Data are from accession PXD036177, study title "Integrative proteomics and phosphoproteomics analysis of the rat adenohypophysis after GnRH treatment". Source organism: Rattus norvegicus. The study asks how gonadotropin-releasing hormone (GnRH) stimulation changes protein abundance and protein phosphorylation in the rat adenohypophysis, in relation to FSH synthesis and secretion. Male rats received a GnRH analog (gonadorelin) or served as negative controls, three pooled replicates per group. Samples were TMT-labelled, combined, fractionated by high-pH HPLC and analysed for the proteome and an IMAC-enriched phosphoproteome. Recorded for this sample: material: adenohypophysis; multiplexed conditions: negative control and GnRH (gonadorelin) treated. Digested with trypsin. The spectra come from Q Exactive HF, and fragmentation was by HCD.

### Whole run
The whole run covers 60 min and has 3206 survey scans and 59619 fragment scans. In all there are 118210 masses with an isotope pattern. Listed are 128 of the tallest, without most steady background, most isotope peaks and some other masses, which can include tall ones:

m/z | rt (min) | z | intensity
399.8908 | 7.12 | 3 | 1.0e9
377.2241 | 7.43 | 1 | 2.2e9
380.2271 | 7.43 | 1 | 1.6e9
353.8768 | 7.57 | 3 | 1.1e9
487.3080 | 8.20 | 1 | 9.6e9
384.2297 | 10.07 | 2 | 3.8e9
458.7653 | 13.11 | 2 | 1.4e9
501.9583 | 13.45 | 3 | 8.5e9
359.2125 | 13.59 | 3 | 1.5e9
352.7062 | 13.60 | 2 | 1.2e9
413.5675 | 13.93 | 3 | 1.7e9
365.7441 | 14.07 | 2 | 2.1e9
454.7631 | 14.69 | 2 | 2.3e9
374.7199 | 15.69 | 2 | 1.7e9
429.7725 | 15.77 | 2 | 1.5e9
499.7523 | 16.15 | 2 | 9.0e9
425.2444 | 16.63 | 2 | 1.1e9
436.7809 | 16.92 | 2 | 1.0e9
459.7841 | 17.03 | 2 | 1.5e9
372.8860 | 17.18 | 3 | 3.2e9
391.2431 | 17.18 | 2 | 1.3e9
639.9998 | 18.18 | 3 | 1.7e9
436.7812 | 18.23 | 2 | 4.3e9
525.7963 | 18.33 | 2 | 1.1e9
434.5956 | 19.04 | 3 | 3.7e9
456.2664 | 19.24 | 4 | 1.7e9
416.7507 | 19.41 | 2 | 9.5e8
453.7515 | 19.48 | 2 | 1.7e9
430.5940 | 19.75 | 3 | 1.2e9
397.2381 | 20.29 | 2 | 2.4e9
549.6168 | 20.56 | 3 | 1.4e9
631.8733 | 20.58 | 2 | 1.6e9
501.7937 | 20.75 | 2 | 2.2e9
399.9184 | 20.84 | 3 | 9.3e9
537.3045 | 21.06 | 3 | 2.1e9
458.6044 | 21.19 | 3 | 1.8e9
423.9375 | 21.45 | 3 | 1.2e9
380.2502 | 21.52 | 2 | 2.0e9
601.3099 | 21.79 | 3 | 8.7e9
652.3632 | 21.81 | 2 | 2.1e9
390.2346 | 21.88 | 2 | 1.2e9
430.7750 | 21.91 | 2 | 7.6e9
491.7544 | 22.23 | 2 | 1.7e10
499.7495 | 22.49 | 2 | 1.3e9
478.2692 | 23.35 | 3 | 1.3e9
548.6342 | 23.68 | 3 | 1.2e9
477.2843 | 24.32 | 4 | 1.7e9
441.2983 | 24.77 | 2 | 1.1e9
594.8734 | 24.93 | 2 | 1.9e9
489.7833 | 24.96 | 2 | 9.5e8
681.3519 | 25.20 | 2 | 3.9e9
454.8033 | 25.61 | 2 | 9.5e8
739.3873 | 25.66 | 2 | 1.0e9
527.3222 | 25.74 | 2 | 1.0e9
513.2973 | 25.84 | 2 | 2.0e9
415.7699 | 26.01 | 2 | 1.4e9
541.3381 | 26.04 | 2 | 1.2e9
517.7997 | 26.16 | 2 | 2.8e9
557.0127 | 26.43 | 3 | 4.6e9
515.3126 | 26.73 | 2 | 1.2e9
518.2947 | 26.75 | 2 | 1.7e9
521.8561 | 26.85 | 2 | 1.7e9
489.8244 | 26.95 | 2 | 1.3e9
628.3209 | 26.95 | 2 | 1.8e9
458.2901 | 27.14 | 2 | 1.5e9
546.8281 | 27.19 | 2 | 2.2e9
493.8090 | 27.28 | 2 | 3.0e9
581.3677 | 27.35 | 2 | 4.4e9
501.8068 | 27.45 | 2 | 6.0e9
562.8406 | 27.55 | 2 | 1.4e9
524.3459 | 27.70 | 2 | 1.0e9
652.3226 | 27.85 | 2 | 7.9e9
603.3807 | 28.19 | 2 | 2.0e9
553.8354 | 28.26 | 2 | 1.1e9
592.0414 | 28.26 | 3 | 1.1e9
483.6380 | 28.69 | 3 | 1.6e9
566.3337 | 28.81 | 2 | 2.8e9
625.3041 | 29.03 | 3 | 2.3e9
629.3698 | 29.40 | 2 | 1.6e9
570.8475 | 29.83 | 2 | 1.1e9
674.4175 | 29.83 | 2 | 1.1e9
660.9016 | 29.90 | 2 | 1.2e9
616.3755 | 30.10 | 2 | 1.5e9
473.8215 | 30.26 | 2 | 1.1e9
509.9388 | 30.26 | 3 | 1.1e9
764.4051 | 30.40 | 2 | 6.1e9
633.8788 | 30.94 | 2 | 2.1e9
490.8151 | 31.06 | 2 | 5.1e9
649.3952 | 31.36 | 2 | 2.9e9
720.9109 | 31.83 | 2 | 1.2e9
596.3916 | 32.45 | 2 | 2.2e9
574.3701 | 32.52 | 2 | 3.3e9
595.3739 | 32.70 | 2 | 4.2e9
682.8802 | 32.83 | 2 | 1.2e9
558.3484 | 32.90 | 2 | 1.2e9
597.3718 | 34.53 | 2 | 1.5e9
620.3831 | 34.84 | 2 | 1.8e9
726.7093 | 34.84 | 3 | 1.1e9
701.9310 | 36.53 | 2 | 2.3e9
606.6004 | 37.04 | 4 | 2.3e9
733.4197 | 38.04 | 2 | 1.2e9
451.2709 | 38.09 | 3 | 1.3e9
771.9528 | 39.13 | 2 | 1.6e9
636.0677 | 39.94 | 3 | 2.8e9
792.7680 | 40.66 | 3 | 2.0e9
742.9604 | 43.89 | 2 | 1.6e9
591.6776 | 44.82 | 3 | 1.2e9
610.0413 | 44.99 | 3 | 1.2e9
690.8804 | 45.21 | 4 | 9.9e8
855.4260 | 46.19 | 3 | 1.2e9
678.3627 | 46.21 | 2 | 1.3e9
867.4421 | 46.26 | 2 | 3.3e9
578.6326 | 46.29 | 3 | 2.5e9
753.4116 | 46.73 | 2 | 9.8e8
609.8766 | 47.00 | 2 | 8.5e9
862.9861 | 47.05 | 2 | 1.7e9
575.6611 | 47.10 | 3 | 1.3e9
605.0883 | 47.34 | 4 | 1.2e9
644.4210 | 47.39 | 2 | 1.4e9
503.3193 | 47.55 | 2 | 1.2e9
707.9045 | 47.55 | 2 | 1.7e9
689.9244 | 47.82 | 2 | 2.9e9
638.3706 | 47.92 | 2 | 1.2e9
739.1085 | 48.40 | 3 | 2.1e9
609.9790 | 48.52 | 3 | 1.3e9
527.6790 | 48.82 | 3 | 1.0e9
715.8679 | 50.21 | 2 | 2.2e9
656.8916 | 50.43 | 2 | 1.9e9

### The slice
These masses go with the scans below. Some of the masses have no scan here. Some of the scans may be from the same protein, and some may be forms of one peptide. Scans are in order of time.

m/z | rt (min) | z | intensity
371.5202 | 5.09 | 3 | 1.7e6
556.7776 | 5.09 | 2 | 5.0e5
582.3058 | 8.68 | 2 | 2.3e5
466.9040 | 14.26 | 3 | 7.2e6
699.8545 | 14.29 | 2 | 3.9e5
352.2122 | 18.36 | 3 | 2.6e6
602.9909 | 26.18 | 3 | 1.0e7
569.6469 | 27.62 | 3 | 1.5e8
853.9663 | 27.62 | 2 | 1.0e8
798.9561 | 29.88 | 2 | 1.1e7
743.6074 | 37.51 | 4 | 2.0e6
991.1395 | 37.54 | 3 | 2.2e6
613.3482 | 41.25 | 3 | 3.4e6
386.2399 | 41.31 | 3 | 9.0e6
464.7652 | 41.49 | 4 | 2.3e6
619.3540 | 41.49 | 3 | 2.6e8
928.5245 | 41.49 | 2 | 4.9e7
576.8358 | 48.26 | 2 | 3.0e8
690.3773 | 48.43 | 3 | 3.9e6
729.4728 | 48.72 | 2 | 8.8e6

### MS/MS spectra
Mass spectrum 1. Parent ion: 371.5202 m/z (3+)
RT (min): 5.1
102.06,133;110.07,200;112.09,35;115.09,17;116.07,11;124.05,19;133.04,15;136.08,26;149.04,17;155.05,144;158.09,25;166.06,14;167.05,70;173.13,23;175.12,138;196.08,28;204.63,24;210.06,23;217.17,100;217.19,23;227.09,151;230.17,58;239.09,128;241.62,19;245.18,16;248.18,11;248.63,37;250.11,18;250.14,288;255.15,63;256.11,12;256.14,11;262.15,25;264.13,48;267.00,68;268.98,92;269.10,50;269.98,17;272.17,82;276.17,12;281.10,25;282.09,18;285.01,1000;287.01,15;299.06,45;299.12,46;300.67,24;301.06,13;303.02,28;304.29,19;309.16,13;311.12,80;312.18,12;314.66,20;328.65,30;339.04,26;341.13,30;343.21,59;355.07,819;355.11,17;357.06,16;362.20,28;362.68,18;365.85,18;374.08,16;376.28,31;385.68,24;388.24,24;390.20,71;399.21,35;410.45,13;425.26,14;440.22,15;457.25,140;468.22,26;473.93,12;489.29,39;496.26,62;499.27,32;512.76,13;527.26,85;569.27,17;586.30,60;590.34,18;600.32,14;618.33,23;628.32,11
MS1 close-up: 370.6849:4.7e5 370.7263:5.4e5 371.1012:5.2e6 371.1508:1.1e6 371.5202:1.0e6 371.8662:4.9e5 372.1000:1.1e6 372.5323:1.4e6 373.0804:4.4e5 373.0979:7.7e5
Assignment: (+229.16)-C(+57.02)HENAPR
Chance of being right: 0.99
Next best: -
From: Phosphatidylinositol 5-phosphate 4-kinase type-2 alpha (Pip4k2a, Q9R0I8)
Fragment annotation:
mz,ion
102.06,Imm-E
110.07,Imm-H
112.09,Imm-R-17
133.04,Imm-C(cam)
158.09,y1-17
175.12,y1
230.17,whole tag
255.15,y2-17
264.13,b2^2
272.17,y2
328.65,b3^2
343.21,y3
362.20,a1
365.85,p-17^3
385.68,b4^2
390.20,b1
440.22,y4-17
457.25,y4
499.27,a2
527.26,b2
569.27,y5-17
586.30,y5

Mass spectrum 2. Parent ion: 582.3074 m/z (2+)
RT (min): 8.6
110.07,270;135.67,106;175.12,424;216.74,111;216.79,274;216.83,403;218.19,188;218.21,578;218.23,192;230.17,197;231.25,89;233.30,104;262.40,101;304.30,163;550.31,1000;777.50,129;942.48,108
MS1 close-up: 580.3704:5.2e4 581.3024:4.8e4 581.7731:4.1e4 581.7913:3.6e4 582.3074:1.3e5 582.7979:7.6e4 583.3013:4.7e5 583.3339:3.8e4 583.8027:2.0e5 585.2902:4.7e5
Assignment: no reliable match

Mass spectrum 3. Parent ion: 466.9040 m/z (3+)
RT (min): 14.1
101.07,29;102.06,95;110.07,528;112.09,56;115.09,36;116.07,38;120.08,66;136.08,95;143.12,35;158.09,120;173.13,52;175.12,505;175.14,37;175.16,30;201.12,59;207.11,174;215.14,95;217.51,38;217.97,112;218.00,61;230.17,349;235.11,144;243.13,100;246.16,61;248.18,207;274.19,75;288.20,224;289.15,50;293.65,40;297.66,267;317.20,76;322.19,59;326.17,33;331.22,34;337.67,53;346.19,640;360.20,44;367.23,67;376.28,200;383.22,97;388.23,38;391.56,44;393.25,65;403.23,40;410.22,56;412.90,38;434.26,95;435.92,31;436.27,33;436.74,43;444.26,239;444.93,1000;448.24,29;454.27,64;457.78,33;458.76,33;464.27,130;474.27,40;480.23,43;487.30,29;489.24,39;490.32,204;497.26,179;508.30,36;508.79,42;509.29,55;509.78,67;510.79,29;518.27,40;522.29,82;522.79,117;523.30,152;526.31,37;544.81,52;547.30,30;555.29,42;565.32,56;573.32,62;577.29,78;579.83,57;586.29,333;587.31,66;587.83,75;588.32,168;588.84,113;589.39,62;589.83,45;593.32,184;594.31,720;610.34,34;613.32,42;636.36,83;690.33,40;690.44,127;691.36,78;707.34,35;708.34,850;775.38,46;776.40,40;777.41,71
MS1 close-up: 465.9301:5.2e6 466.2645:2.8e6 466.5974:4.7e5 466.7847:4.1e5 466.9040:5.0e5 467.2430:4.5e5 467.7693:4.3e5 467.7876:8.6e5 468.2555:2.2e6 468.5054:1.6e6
Assignment: (+229.16)-SFEDPPNHAR
Chance of being right: 0.99
Next best: -
From: DNA (cytosine-5)-methyltransferase 1 (Dnmt1, Q9Z330)
Fragment annotation:
mz,ion
102.06,Imm-E
110.07,Imm-H
112.09,Imm-R-17
120.08,Imm-F
158.09,y1-17
175.12,y1
230.17,whole tag
246.16,y2
289.15,y5-17^2
297.66,y5^2
317.20,b1
337.67,y6-17^2
346.19,y6^2
383.22,y3
436.27,a2
464.27,b2
480.23,y4-17
497.26,y4
565.32,a3
593.32,b3
594.31,y5
690.33,b4-18
691.36,y6
708.34,b4

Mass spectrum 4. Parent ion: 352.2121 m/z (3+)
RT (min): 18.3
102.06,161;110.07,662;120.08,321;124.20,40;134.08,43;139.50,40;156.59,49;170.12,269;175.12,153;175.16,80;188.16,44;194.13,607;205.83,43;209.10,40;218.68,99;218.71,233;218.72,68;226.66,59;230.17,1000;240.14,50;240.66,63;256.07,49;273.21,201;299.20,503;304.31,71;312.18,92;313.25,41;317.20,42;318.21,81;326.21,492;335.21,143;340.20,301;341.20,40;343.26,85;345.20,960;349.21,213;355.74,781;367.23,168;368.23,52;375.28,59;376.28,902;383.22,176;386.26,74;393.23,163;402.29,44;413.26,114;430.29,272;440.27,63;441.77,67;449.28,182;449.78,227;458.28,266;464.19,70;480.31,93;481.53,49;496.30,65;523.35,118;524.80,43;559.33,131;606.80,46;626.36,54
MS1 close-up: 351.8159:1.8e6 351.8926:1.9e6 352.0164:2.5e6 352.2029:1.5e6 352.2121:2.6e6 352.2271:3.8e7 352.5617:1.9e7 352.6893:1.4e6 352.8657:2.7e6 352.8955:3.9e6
Assignment: (+229.16)-SIELAHR
Chance of being right: 0.75
Next best: -
From: Apolipoprotein B-100 (Apob, Q7TMA5), if the peptide is right
Fragment annotation:
mz,ion
102.06,Imm-E
110.07,Imm-H
156.59,y2^2
175.12,y1
230.17,whole tag
312.18,y2
317.20,b1
383.22,y3
402.29,a2
430.29,b2
496.30,y4
559.33,b3

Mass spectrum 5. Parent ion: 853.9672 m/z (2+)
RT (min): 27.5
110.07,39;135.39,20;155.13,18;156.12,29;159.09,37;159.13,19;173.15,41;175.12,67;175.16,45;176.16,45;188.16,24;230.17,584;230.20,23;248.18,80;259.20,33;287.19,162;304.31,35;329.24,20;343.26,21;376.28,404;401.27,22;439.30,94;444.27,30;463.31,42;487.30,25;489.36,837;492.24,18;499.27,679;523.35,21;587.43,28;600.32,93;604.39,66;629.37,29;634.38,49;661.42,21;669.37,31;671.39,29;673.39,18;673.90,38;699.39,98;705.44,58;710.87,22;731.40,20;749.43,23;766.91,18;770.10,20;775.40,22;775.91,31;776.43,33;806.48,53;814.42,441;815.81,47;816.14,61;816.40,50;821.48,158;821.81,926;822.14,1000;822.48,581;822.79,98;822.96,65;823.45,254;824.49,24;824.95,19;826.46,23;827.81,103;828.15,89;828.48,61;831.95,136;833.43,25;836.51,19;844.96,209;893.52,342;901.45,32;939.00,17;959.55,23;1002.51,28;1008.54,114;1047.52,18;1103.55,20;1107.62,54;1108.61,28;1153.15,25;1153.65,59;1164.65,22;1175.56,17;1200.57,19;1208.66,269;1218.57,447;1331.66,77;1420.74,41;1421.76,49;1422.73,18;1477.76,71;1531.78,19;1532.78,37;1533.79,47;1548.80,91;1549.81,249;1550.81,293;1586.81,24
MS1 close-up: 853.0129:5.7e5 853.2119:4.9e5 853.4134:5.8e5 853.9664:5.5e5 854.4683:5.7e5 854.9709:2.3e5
Assignment: (+229.16)-GPDTVDSTTDIK(+229.16)
Chance of being right: 0.99
Next best: -
From: Lysosome-associated membrane glycoprotein 1 (Lamp1, P14562)
Fragment annotation:
mz,ion
230.17,whole tag
259.20,a1
287.19,b1
376.28,y1
489.36,y2
499.27,b3
600.32,b4
604.39,y3
671.39,a5
699.39,b5
705.44,y4
710.87,y11^2
806.48,y5
814.42,b6
844.96,p-18^2
893.52,y6
901.45,b7
1008.54,y7
1103.55,b9
1107.62,y8
1200.57,b10-18
1208.66,y9
1218.57,b10
1331.66,b11
1420.74,y11
1421.76,y11 13C

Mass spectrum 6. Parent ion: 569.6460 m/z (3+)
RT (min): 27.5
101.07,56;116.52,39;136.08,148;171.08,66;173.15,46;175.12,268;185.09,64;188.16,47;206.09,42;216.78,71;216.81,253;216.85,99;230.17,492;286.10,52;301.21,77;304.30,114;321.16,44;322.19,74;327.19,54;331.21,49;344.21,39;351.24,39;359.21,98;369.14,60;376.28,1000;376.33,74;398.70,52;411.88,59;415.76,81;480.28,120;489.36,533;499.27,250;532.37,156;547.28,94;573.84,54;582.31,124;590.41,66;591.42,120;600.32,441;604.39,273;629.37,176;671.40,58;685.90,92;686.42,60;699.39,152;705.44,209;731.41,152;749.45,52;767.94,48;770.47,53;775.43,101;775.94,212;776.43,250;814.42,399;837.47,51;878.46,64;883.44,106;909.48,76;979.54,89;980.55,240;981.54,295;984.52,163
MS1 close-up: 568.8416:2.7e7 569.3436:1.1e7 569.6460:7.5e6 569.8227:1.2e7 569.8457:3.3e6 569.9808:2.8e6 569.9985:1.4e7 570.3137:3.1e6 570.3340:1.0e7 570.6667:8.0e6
Same neutral mass as scan 5, in a different charge state and at about the same time. Recurring here: scan 5's b3, b4, b5, b6, y1, y2, y3 and y4.
Assignment: (+229.16)-GPDTVDSTTDIK(+229.16)
Chance of being right: 0.99
Next best: -
From: Lysosome-associated membrane glycoprotein 1 (Lamp1, P14562)
Fragment annotation:
mz,ion
230.17,whole tag
376.28,y1
489.36,y2
499.27,b3
582.31,b4-18
600.32,b4
604.39,y3
671.40,a5
699.39,b5
705.44,y4
814.42,b6
883.44,b7-18

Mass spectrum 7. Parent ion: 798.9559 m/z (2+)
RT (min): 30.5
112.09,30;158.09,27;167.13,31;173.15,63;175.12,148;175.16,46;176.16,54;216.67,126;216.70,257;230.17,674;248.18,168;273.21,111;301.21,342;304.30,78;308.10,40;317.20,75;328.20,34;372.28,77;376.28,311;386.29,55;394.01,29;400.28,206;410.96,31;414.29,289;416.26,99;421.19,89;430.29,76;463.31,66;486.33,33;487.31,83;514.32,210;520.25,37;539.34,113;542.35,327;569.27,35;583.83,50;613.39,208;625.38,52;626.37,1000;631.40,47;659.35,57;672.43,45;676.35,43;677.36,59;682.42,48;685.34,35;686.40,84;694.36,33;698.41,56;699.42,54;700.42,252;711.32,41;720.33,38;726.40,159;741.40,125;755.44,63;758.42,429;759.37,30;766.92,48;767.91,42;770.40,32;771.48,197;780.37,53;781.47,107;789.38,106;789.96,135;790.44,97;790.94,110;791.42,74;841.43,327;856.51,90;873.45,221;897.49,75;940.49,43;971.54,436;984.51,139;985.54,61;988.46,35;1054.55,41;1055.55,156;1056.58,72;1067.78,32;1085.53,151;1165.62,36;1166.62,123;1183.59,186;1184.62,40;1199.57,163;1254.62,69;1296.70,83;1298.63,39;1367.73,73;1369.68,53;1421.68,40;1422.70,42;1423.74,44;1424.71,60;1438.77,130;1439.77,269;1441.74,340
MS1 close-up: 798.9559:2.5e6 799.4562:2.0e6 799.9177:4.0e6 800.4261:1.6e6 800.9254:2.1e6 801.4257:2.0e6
Assignment: (+229.16)-ALQASVGN(+0.98)SYK(+229.16)
Chance of being right: 0.99
Next best: -
From: Lysosome-associated membrane glycoprotein 1 (Lamp1, P14562)
Fragment annotation:
mz,ion
230.17,whole tag
273.21,a1
301.21,b1
376.28,y1
386.29,a2
414.29,b2
539.34,y2
542.35,b3
613.39,b4
626.37,y3
672.43,a5
700.42,b5
741.40,y4
781.47,b6-18
790.44,p-17^2
856.51,b7
897.49,y6
971.54,b8
984.51,y7
1296.70,y10

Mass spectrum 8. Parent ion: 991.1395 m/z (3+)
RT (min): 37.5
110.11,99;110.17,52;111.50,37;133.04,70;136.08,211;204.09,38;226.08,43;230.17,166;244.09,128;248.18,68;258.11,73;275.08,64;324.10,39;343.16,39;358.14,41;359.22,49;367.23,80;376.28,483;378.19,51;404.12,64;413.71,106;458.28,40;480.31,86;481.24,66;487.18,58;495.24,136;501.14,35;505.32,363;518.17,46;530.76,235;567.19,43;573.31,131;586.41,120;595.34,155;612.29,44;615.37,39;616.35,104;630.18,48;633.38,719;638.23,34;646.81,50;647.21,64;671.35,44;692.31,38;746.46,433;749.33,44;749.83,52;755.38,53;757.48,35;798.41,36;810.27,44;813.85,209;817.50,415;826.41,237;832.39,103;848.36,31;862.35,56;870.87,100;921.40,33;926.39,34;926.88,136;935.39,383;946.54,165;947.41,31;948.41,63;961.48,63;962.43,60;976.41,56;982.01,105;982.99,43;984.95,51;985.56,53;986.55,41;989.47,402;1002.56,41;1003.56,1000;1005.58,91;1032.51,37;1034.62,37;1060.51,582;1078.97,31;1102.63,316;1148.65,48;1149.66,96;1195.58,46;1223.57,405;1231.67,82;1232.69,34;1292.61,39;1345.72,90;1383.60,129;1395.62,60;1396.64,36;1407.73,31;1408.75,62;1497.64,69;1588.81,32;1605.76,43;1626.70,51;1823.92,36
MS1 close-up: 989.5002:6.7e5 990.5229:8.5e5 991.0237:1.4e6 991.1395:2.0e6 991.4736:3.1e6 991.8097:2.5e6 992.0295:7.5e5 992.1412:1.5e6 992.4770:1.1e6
Assignment: (+229.16)-HIDC(+57.02)AYAYC(+57.02)NENEVGEAIQEK(+229.16)
Chance of being right: 0.99
Next best: -
From: Aldo-keto reductase family 1 member B10 (Akr1b10, G3V786)
Fragment annotation:
mz,ion
133.04,Imm-C(cam)
136.08,Imm-Y
226.08,int. NE-18
230.17,whole tag
244.09,int. NE
258.11,int. QE
275.08,int. C(+57.02)N
324.10,int. YC(+57.02)
343.16,int. NEV
358.14,int. NEN
367.23,b1
376.28,y1
378.19,b4^2
404.12,int. C(+57.02)NE
413.71,b5^2
480.31,b2
487.18,int. NENE
495.24,b6^2
505.32,y2
518.17,int. C(+57.02)NEN
530.76,b7^2
567.19,int. YC(+57.02)NE
595.34,b3
612.29,b8^2
615.37,y3-18
633.38,y3
692.31,b9^2
746.46,y4
749.33,b10^2
749.83,b10^2 13C
798.41,a5
813.85,b11^2
817.50,y5
826.41,b5
862.35,b12-17^2
870.87,b12^2
926.39,b13-18^2
926.88,b13-17^2
935.39,b13^2
946.54,y6
961.48,a6
976.41,b14-17^2
985.56,y7-18
986.55,y7-17
989.47,b6
1003.56,y7
1032.51,a7
1060.51,b7
1102.63,y8
1195.58,a8
1223.57,b8
1231.67,y9
1345.72,y10
1383.60,b9
1497.64,b10
1588.81,y12
1626.70,b11

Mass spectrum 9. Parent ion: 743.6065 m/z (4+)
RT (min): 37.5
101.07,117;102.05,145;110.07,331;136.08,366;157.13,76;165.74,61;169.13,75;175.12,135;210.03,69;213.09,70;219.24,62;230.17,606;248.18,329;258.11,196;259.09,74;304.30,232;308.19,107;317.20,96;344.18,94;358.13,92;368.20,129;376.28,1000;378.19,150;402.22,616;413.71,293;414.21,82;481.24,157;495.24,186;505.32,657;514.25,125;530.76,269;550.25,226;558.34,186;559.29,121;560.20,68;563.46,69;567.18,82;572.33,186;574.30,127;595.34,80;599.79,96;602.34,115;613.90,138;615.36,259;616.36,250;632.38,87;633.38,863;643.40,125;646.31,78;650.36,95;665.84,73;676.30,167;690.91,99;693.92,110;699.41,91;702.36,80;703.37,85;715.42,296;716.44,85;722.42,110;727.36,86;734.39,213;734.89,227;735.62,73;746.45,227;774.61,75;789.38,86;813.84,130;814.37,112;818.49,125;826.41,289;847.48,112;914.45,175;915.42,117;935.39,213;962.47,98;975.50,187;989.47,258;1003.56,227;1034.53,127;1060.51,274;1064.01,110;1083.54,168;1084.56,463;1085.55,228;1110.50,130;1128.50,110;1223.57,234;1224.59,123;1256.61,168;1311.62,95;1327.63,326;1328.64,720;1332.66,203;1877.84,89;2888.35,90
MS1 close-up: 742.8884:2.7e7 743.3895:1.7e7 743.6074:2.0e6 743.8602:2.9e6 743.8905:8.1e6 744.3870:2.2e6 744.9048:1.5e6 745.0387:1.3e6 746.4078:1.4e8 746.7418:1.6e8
The same neutral mass as scan 8, at another charge and at about the same time. The peaks in common include scan 8's b8, b11^2, b13^2, y1, y2, y3, y4 and y7.
Assignment: (+229.16)-HIDC(+57.02)AYAYC(+57.02)NENEVGEAIQEK(+229.16)
Chance of being right: 0.99
Next best: -
From: Aldo-keto reductase family 1 member B10 (Akr1b10, G3V786)
Fragment annotation:
mz,ion
101.07,Imm-Q
102.05,Imm-E
110.07,Imm-H
136.08,Imm-Y
230.17,whole tag
258.11,int. GEA
308.19,y3-18^2
317.20,y3^2
376.28,y1
378.19,b4^2
413.71,b5^2
495.24,b6^2
505.32,y2
530.76,b7^2
595.34,b3
615.36,y3-18
616.36,y3-17
633.38,y3
746.45,y4
813.84,b11^2
826.41,b5
935.39,b13^2
989.47,b6
1003.56,y7
1060.51,b7
1223.57,b8

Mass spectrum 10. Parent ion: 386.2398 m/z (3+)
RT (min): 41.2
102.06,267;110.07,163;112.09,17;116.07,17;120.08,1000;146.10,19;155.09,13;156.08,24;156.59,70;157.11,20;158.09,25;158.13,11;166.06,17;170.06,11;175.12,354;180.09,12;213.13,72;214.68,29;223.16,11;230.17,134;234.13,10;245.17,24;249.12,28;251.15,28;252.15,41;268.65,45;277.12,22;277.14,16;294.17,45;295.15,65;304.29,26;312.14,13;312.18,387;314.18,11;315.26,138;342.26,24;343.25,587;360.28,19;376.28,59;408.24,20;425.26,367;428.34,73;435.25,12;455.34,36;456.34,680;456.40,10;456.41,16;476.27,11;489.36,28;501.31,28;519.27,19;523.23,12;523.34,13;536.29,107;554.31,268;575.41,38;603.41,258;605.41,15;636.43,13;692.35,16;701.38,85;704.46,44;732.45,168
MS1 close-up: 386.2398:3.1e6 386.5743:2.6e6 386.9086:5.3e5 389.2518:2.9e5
Assignment: (+229.16)-LIFEIHR
Chance of being right: 0.99
Next best: -
From: Putative pre-mRNA-splicing factor ATP-dependent RNA helicase DHX32 (Dhx32, A6HX39)
Fragment annotation:
mz,ion
102.06,Imm-E
110.07,Imm-H
112.09,Imm-R-17
120.08,Imm-F
156.59,y2^2
157.11,y1-18
158.09,y1-17
175.12,y1
213.13,y3^2
223.16,int. IH-28
230.17,whole tag
249.12,int. FE-28
251.15,int. IH
268.65,y4-18^2
277.12,int. FE
294.17,y2-18
295.15,y2-17
312.18,y2
315.26,a1
343.25,b1
408.24,y3-17
425.26,y3
428.34,a2
456.34,b2
536.29,y4-18
554.31,y4
575.41,a3
603.41,b3
701.38,y5
704.46,a4
732.45,b4

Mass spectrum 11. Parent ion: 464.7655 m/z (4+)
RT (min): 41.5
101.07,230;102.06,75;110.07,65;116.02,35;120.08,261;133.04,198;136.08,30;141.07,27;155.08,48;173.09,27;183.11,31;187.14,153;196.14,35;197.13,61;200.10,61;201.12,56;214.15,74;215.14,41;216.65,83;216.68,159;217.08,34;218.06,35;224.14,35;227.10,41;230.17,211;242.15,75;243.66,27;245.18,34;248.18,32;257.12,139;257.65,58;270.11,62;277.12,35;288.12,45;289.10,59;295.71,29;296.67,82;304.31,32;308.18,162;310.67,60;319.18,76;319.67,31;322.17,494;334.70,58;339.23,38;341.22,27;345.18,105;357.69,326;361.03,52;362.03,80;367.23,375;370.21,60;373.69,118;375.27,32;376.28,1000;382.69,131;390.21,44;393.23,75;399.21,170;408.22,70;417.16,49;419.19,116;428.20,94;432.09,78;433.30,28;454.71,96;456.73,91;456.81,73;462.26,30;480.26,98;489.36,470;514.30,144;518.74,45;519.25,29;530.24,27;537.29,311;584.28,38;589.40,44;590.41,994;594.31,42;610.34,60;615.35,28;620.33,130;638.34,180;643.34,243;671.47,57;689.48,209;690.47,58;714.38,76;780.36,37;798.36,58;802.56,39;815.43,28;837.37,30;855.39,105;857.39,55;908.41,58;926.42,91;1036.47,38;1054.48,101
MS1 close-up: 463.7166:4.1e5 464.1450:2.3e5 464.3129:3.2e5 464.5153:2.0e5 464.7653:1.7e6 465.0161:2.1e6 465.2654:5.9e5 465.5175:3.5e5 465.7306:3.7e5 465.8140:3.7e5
Assignment: (+229.16)-YSGTC(+57.02)GAQLVTLK(+229.16)
Chance of being right: 0.99
Next best: -
From: Lysosome-associated membrane glycoprotein 1 (Lamp1, P14562)
Fragment annotation:
mz,ion
101.07,Imm-Q
133.04,Imm-C(cam)
136.08,Imm-Y
230.17,whole tag
245.18,y2^2
257.12,int. GAQ
289.10,int. C(+57.02)GA
295.71,y3^2
341.22,int. QLV
370.21,int. GAQL
376.28,y1
393.23,b1
417.16,int. C(+57.02)GAQ
456.81,y6-18^2
462.26,b2-18
480.26,b2
489.36,y2
537.29,b3
590.41,y3
610.34,a4
620.33,b4-18
638.34,b4
671.47,y4-18
689.48,y4
780.36,b5-18
798.36,b5
802.56,y5
837.37,b6-18
855.39,b6
908.41,b7-18
926.42,b7
1036.47,b8-18
1054.48,b8

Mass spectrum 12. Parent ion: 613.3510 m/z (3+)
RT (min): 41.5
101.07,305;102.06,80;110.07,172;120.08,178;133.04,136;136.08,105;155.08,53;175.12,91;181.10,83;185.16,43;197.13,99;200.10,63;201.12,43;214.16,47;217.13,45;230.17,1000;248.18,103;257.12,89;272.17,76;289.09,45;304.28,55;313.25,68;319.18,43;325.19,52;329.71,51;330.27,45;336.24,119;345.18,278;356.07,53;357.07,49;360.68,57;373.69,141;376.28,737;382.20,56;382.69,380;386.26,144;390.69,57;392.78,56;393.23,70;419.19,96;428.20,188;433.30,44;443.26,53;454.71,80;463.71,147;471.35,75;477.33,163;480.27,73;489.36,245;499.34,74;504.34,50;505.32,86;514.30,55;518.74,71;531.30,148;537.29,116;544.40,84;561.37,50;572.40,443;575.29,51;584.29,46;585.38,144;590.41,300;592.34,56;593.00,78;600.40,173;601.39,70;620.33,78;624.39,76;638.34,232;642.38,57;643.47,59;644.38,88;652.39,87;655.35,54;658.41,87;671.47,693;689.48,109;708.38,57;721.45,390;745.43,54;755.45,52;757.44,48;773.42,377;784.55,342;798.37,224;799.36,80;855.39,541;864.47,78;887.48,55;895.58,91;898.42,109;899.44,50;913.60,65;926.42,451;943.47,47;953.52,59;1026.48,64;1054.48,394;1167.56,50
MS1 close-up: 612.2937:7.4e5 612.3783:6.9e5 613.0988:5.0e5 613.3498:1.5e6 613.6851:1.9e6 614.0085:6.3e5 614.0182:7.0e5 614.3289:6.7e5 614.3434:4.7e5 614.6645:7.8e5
Relative to scan 11, the neutral mass is about 18.00 Da lighter. The peaks in common include scan 11's b3, b4, b5, b6, b7, b8, y1 and y2. Moved by the same mass: scan 11's y3 to 572.40, y4 to 671.47, y5 to 784.55.
Assignment: (+229.16)-YSGTC(+57.02)GAQLVT(-18.01)LK(+229.16)
Chance of being right: 0.90
Next best: -
From: Lysosome-associated membrane glycoprotein 1 (Lamp1, P14562)
Fragment annotation:
mz,ion
101.07,Imm-Q
133.04,Imm-C(cam)
136.08,Imm-Y
230.17,whole tag
257.12,int. GAQ
336.24,y4^2
376.28,y1
392.78,y5^2
393.23,b1
471.35,y2-18
480.27,b2
489.36,y2
537.29,b3
572.40,y3
592.34,y9-17^2
620.33,b4-18
638.34,b4
671.47,y4
784.55,y5
798.37,b5
855.39,b6
895.58,y6-17
926.42,b7
1026.48,a8
1054.48,b8
1167.56,b9

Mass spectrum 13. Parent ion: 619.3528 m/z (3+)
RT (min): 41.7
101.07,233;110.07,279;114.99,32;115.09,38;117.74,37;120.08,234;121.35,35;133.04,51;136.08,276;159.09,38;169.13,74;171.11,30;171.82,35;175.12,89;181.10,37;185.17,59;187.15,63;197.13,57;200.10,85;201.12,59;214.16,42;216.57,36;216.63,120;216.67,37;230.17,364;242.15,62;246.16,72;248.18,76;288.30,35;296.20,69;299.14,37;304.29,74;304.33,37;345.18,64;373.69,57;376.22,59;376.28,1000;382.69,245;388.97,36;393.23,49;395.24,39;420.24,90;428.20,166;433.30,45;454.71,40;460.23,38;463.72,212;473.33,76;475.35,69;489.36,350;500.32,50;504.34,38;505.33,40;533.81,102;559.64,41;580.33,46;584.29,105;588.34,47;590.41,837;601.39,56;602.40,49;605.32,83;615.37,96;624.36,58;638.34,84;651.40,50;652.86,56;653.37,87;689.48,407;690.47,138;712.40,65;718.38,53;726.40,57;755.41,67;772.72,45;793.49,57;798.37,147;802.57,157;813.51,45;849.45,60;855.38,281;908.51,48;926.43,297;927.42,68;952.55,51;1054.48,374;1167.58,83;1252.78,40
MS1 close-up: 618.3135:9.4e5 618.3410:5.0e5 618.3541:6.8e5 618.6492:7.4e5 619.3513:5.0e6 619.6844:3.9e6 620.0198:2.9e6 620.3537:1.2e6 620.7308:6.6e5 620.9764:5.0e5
The same neutral mass as scan 11, at another charge and at about the same time. The peaks in common include scan 11's b6, b7, b8, y1, y2, y3, y4 and y5.
Assignment: (+229.16)-YSGTC(+57.02)GAQLVTLK(+229.16)
Chance of being right: 0.99
Next best: -
From: Lysosome-associated membrane glycoprotein 1 (Lamp1, P14562)
Fragment annotation:
mz,ion
101.07,Imm-Q
133.04,Imm-C(cam)
136.08,Imm-Y
200.10,int. AQ
201.12,int. VT
214.16,int. QL-28
230.17,whole tag
242.15,int. QL
376.28,y1
393.23,b1
489.36,y2
590.41,y3
638.34,b4
689.48,y4
798.37,b5
802.57,y5
855.38,b6
926.43,b7
1054.48,b8
1167.58,b9

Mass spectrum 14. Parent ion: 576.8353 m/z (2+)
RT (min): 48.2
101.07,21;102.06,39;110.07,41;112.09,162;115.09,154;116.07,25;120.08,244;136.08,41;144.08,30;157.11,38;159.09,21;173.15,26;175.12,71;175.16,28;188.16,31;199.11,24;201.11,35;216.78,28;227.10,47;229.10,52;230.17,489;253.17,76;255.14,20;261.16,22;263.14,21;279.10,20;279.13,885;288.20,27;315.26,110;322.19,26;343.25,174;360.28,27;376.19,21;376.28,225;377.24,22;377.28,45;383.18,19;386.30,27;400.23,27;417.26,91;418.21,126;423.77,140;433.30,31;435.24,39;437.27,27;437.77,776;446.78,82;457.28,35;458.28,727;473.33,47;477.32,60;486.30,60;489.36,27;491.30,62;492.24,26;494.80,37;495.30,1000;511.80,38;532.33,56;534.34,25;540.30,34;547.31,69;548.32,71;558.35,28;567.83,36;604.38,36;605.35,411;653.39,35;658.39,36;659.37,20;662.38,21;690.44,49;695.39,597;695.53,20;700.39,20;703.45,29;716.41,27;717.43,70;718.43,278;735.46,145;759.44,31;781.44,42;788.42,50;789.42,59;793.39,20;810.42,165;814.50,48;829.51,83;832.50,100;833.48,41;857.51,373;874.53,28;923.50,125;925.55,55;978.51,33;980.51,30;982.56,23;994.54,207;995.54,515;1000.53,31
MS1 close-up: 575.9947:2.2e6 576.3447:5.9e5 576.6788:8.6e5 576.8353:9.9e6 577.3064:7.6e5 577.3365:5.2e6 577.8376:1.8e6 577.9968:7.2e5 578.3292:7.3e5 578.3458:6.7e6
Assignment: (+229.16)-EVFLM(+15.99)IR
Chance of being right: 0.40
Next best: -
From: Elongin B, pseduogene 4 (Elob-ps4, A0A8I6AJR9), if the peptide is right
Fragment annotation:
mz,ion
102.06,Imm-E
112.09,Imm-R-17
120.08,Imm-F
157.11,y1-18
175.12,y1
230.17,whole tag
288.20,y2
418.21,y3-17
435.24,y3
458.28,b2
548.32,y4
567.83,p-18^2
605.35,b3
690.44,a4
695.39,y5
718.43,b4

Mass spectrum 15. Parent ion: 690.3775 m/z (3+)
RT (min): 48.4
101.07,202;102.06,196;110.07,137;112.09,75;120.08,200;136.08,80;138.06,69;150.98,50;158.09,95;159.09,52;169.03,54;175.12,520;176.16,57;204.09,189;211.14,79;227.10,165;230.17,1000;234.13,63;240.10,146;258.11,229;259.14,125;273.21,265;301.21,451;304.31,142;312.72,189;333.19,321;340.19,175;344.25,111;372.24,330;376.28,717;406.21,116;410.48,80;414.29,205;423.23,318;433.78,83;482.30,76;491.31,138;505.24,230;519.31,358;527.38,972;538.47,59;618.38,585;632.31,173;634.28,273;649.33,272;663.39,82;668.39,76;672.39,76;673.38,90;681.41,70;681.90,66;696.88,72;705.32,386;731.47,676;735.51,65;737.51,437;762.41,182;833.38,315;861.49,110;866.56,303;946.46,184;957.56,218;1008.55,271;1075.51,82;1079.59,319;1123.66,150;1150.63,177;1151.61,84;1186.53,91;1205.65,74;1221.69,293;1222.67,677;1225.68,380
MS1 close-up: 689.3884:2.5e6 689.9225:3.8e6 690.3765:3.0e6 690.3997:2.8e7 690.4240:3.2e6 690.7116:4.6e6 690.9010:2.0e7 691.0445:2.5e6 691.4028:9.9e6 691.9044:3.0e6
Assignment: (+229.16)-ALLPLEQELQAEGDGTR
Chance of being right: 0.99
Next best: -
From: Peroxisome biogenesis factor 10 (Pex10, D3ZC81)
Fragment annotation:
mz,ion
101.07,Imm-Q
102.06,Imm-E
112.09,Imm-R-17
158.09,y1-17
175.12,y1
230.17,whole tag
240.10,int. AEG-18
258.11,int. AEG
259.14,y2-17
273.21,a1
301.21,b1
333.19,y3
340.19,int. PLE
414.29,b2
505.24,y5
527.38,b3
634.28,y6
705.32,y7
737.51,b5
833.38,y8
866.56,b6
946.46,y9
1075.51,y10
1123.66,b8
1186.53,y11-17

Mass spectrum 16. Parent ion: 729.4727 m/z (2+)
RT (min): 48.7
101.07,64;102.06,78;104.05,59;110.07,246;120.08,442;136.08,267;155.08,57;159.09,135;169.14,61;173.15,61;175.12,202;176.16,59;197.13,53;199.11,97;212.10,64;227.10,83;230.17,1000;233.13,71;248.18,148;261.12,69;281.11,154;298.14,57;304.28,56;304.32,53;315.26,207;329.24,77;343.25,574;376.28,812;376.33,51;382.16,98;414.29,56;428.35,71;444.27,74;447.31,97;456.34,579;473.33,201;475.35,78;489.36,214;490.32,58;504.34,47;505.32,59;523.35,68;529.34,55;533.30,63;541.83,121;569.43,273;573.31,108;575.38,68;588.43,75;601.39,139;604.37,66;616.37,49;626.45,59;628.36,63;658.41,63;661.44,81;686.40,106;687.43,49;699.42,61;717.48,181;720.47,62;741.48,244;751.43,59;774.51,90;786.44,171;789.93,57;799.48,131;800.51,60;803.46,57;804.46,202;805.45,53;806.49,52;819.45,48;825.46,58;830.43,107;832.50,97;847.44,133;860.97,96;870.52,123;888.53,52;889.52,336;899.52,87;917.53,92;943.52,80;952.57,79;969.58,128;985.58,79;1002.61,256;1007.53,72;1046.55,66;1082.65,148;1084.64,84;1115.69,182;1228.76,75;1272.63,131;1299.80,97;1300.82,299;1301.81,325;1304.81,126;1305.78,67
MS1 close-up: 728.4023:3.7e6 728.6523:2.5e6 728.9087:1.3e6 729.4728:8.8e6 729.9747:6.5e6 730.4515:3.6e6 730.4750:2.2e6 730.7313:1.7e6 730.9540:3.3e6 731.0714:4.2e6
Assignment: (+229.16)-LLLGDEVLK(+229.16)
Chance of being right: 0.99
Next best: -
From: Chondroitin sulfate proteoglycan 4B (Cspg4b, D4AE71)
Fragment annotation:
mz,ion
102.06,Imm-E
230.17,whole tag
315.26,a1
343.25,b1
376.28,y1
428.35,a2
456.34,b2
489.36,y2
569.43,b3
588.43,y3
626.45,b4
717.48,y4
720.47,p-18^2
741.48,b5
832.50,y5
870.52,b6
889.52,y6
969.58,b7
985.58,y7-17
1002.61,y7
1082.65,b8
1115.69,y8

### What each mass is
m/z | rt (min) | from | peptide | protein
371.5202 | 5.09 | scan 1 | (+229.16)-C(+57.02)HENAPR | Pip4k2a
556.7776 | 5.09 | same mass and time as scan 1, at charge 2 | (+229.16)-C(+57.02)HENAPR | Pip4k2a
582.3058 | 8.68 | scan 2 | unknown | -
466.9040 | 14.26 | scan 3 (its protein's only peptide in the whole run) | (+229.16)-SFEDPPNHAR | Dnmt1 (rests on one peptide)
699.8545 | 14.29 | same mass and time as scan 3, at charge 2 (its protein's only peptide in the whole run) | (+229.16)-SFEDPPNHAR | Dnmt1 (rests on one peptide)
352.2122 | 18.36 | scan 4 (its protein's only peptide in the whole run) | (+229.16)-SIELAHR (uncertain) | Apob, if the peptide is right (rests on one peptide)
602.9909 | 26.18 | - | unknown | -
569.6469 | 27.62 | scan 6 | (+229.16)-GPDTVDSTTDIK(+229.16) | Lamp1
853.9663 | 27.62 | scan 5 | (+229.16)-GPDTVDSTTDIK(+229.16) | Lamp1
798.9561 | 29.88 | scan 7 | (+229.16)-ALQASVGN(+0.98)SYK(+229.16) | Lamp1
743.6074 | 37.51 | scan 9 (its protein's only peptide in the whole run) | (+229.16)-HIDC(+57.02)AYAYC(+57.02)NENEVGEAIQEK(+229.16) | Akr1b10 (rests on one peptide)
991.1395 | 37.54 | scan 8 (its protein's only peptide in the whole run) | (+229.16)-HIDC(+57.02)AYAYC(+57.02)NENEVGEAIQEK(+229.16) | Akr1b10 (rests on one peptide)
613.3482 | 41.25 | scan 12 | (+229.16)-YSGTC(+57.02)GAQLVT(-18.01)LK(+229.16) | Lamp1
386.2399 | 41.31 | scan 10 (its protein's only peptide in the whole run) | (+229.16)-LIFEIHR | Dhx32 (rests on one peptide)
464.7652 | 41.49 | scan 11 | (+229.16)-YSGTC(+57.02)GAQLVTLK(+229.16) | Lamp1
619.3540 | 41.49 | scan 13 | (+229.16)-YSGTC(+57.02)GAQLVTLK(+229.16) | Lamp1
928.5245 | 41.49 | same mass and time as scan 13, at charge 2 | (+229.16)-YSGTC(+57.02)GAQLVTLK(+229.16) | Lamp1
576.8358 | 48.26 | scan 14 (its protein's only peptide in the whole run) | (+229.16)-EVFLM(+15.99)IR (only a guess) | Elob-ps4, if the peptide is right (rests on one peptide)
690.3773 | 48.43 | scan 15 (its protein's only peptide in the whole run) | (+229.16)-ALLPLEQELQAEGDGTR | Pex10 (rests on one peptide)
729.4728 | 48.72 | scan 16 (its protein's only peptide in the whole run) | (+229.16)-LLLGDEVLK(+229.16) | Cspg4b (rests on one peptide)

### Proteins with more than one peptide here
- Scans 5, 6, 7, 11, 12 and 13: 3 peptides of Lysosome-associated membrane glycoprotein 1 (Lamp1, P14562). These scans cover residues 130-141, 256-268 and 317-327 of its 407 residues.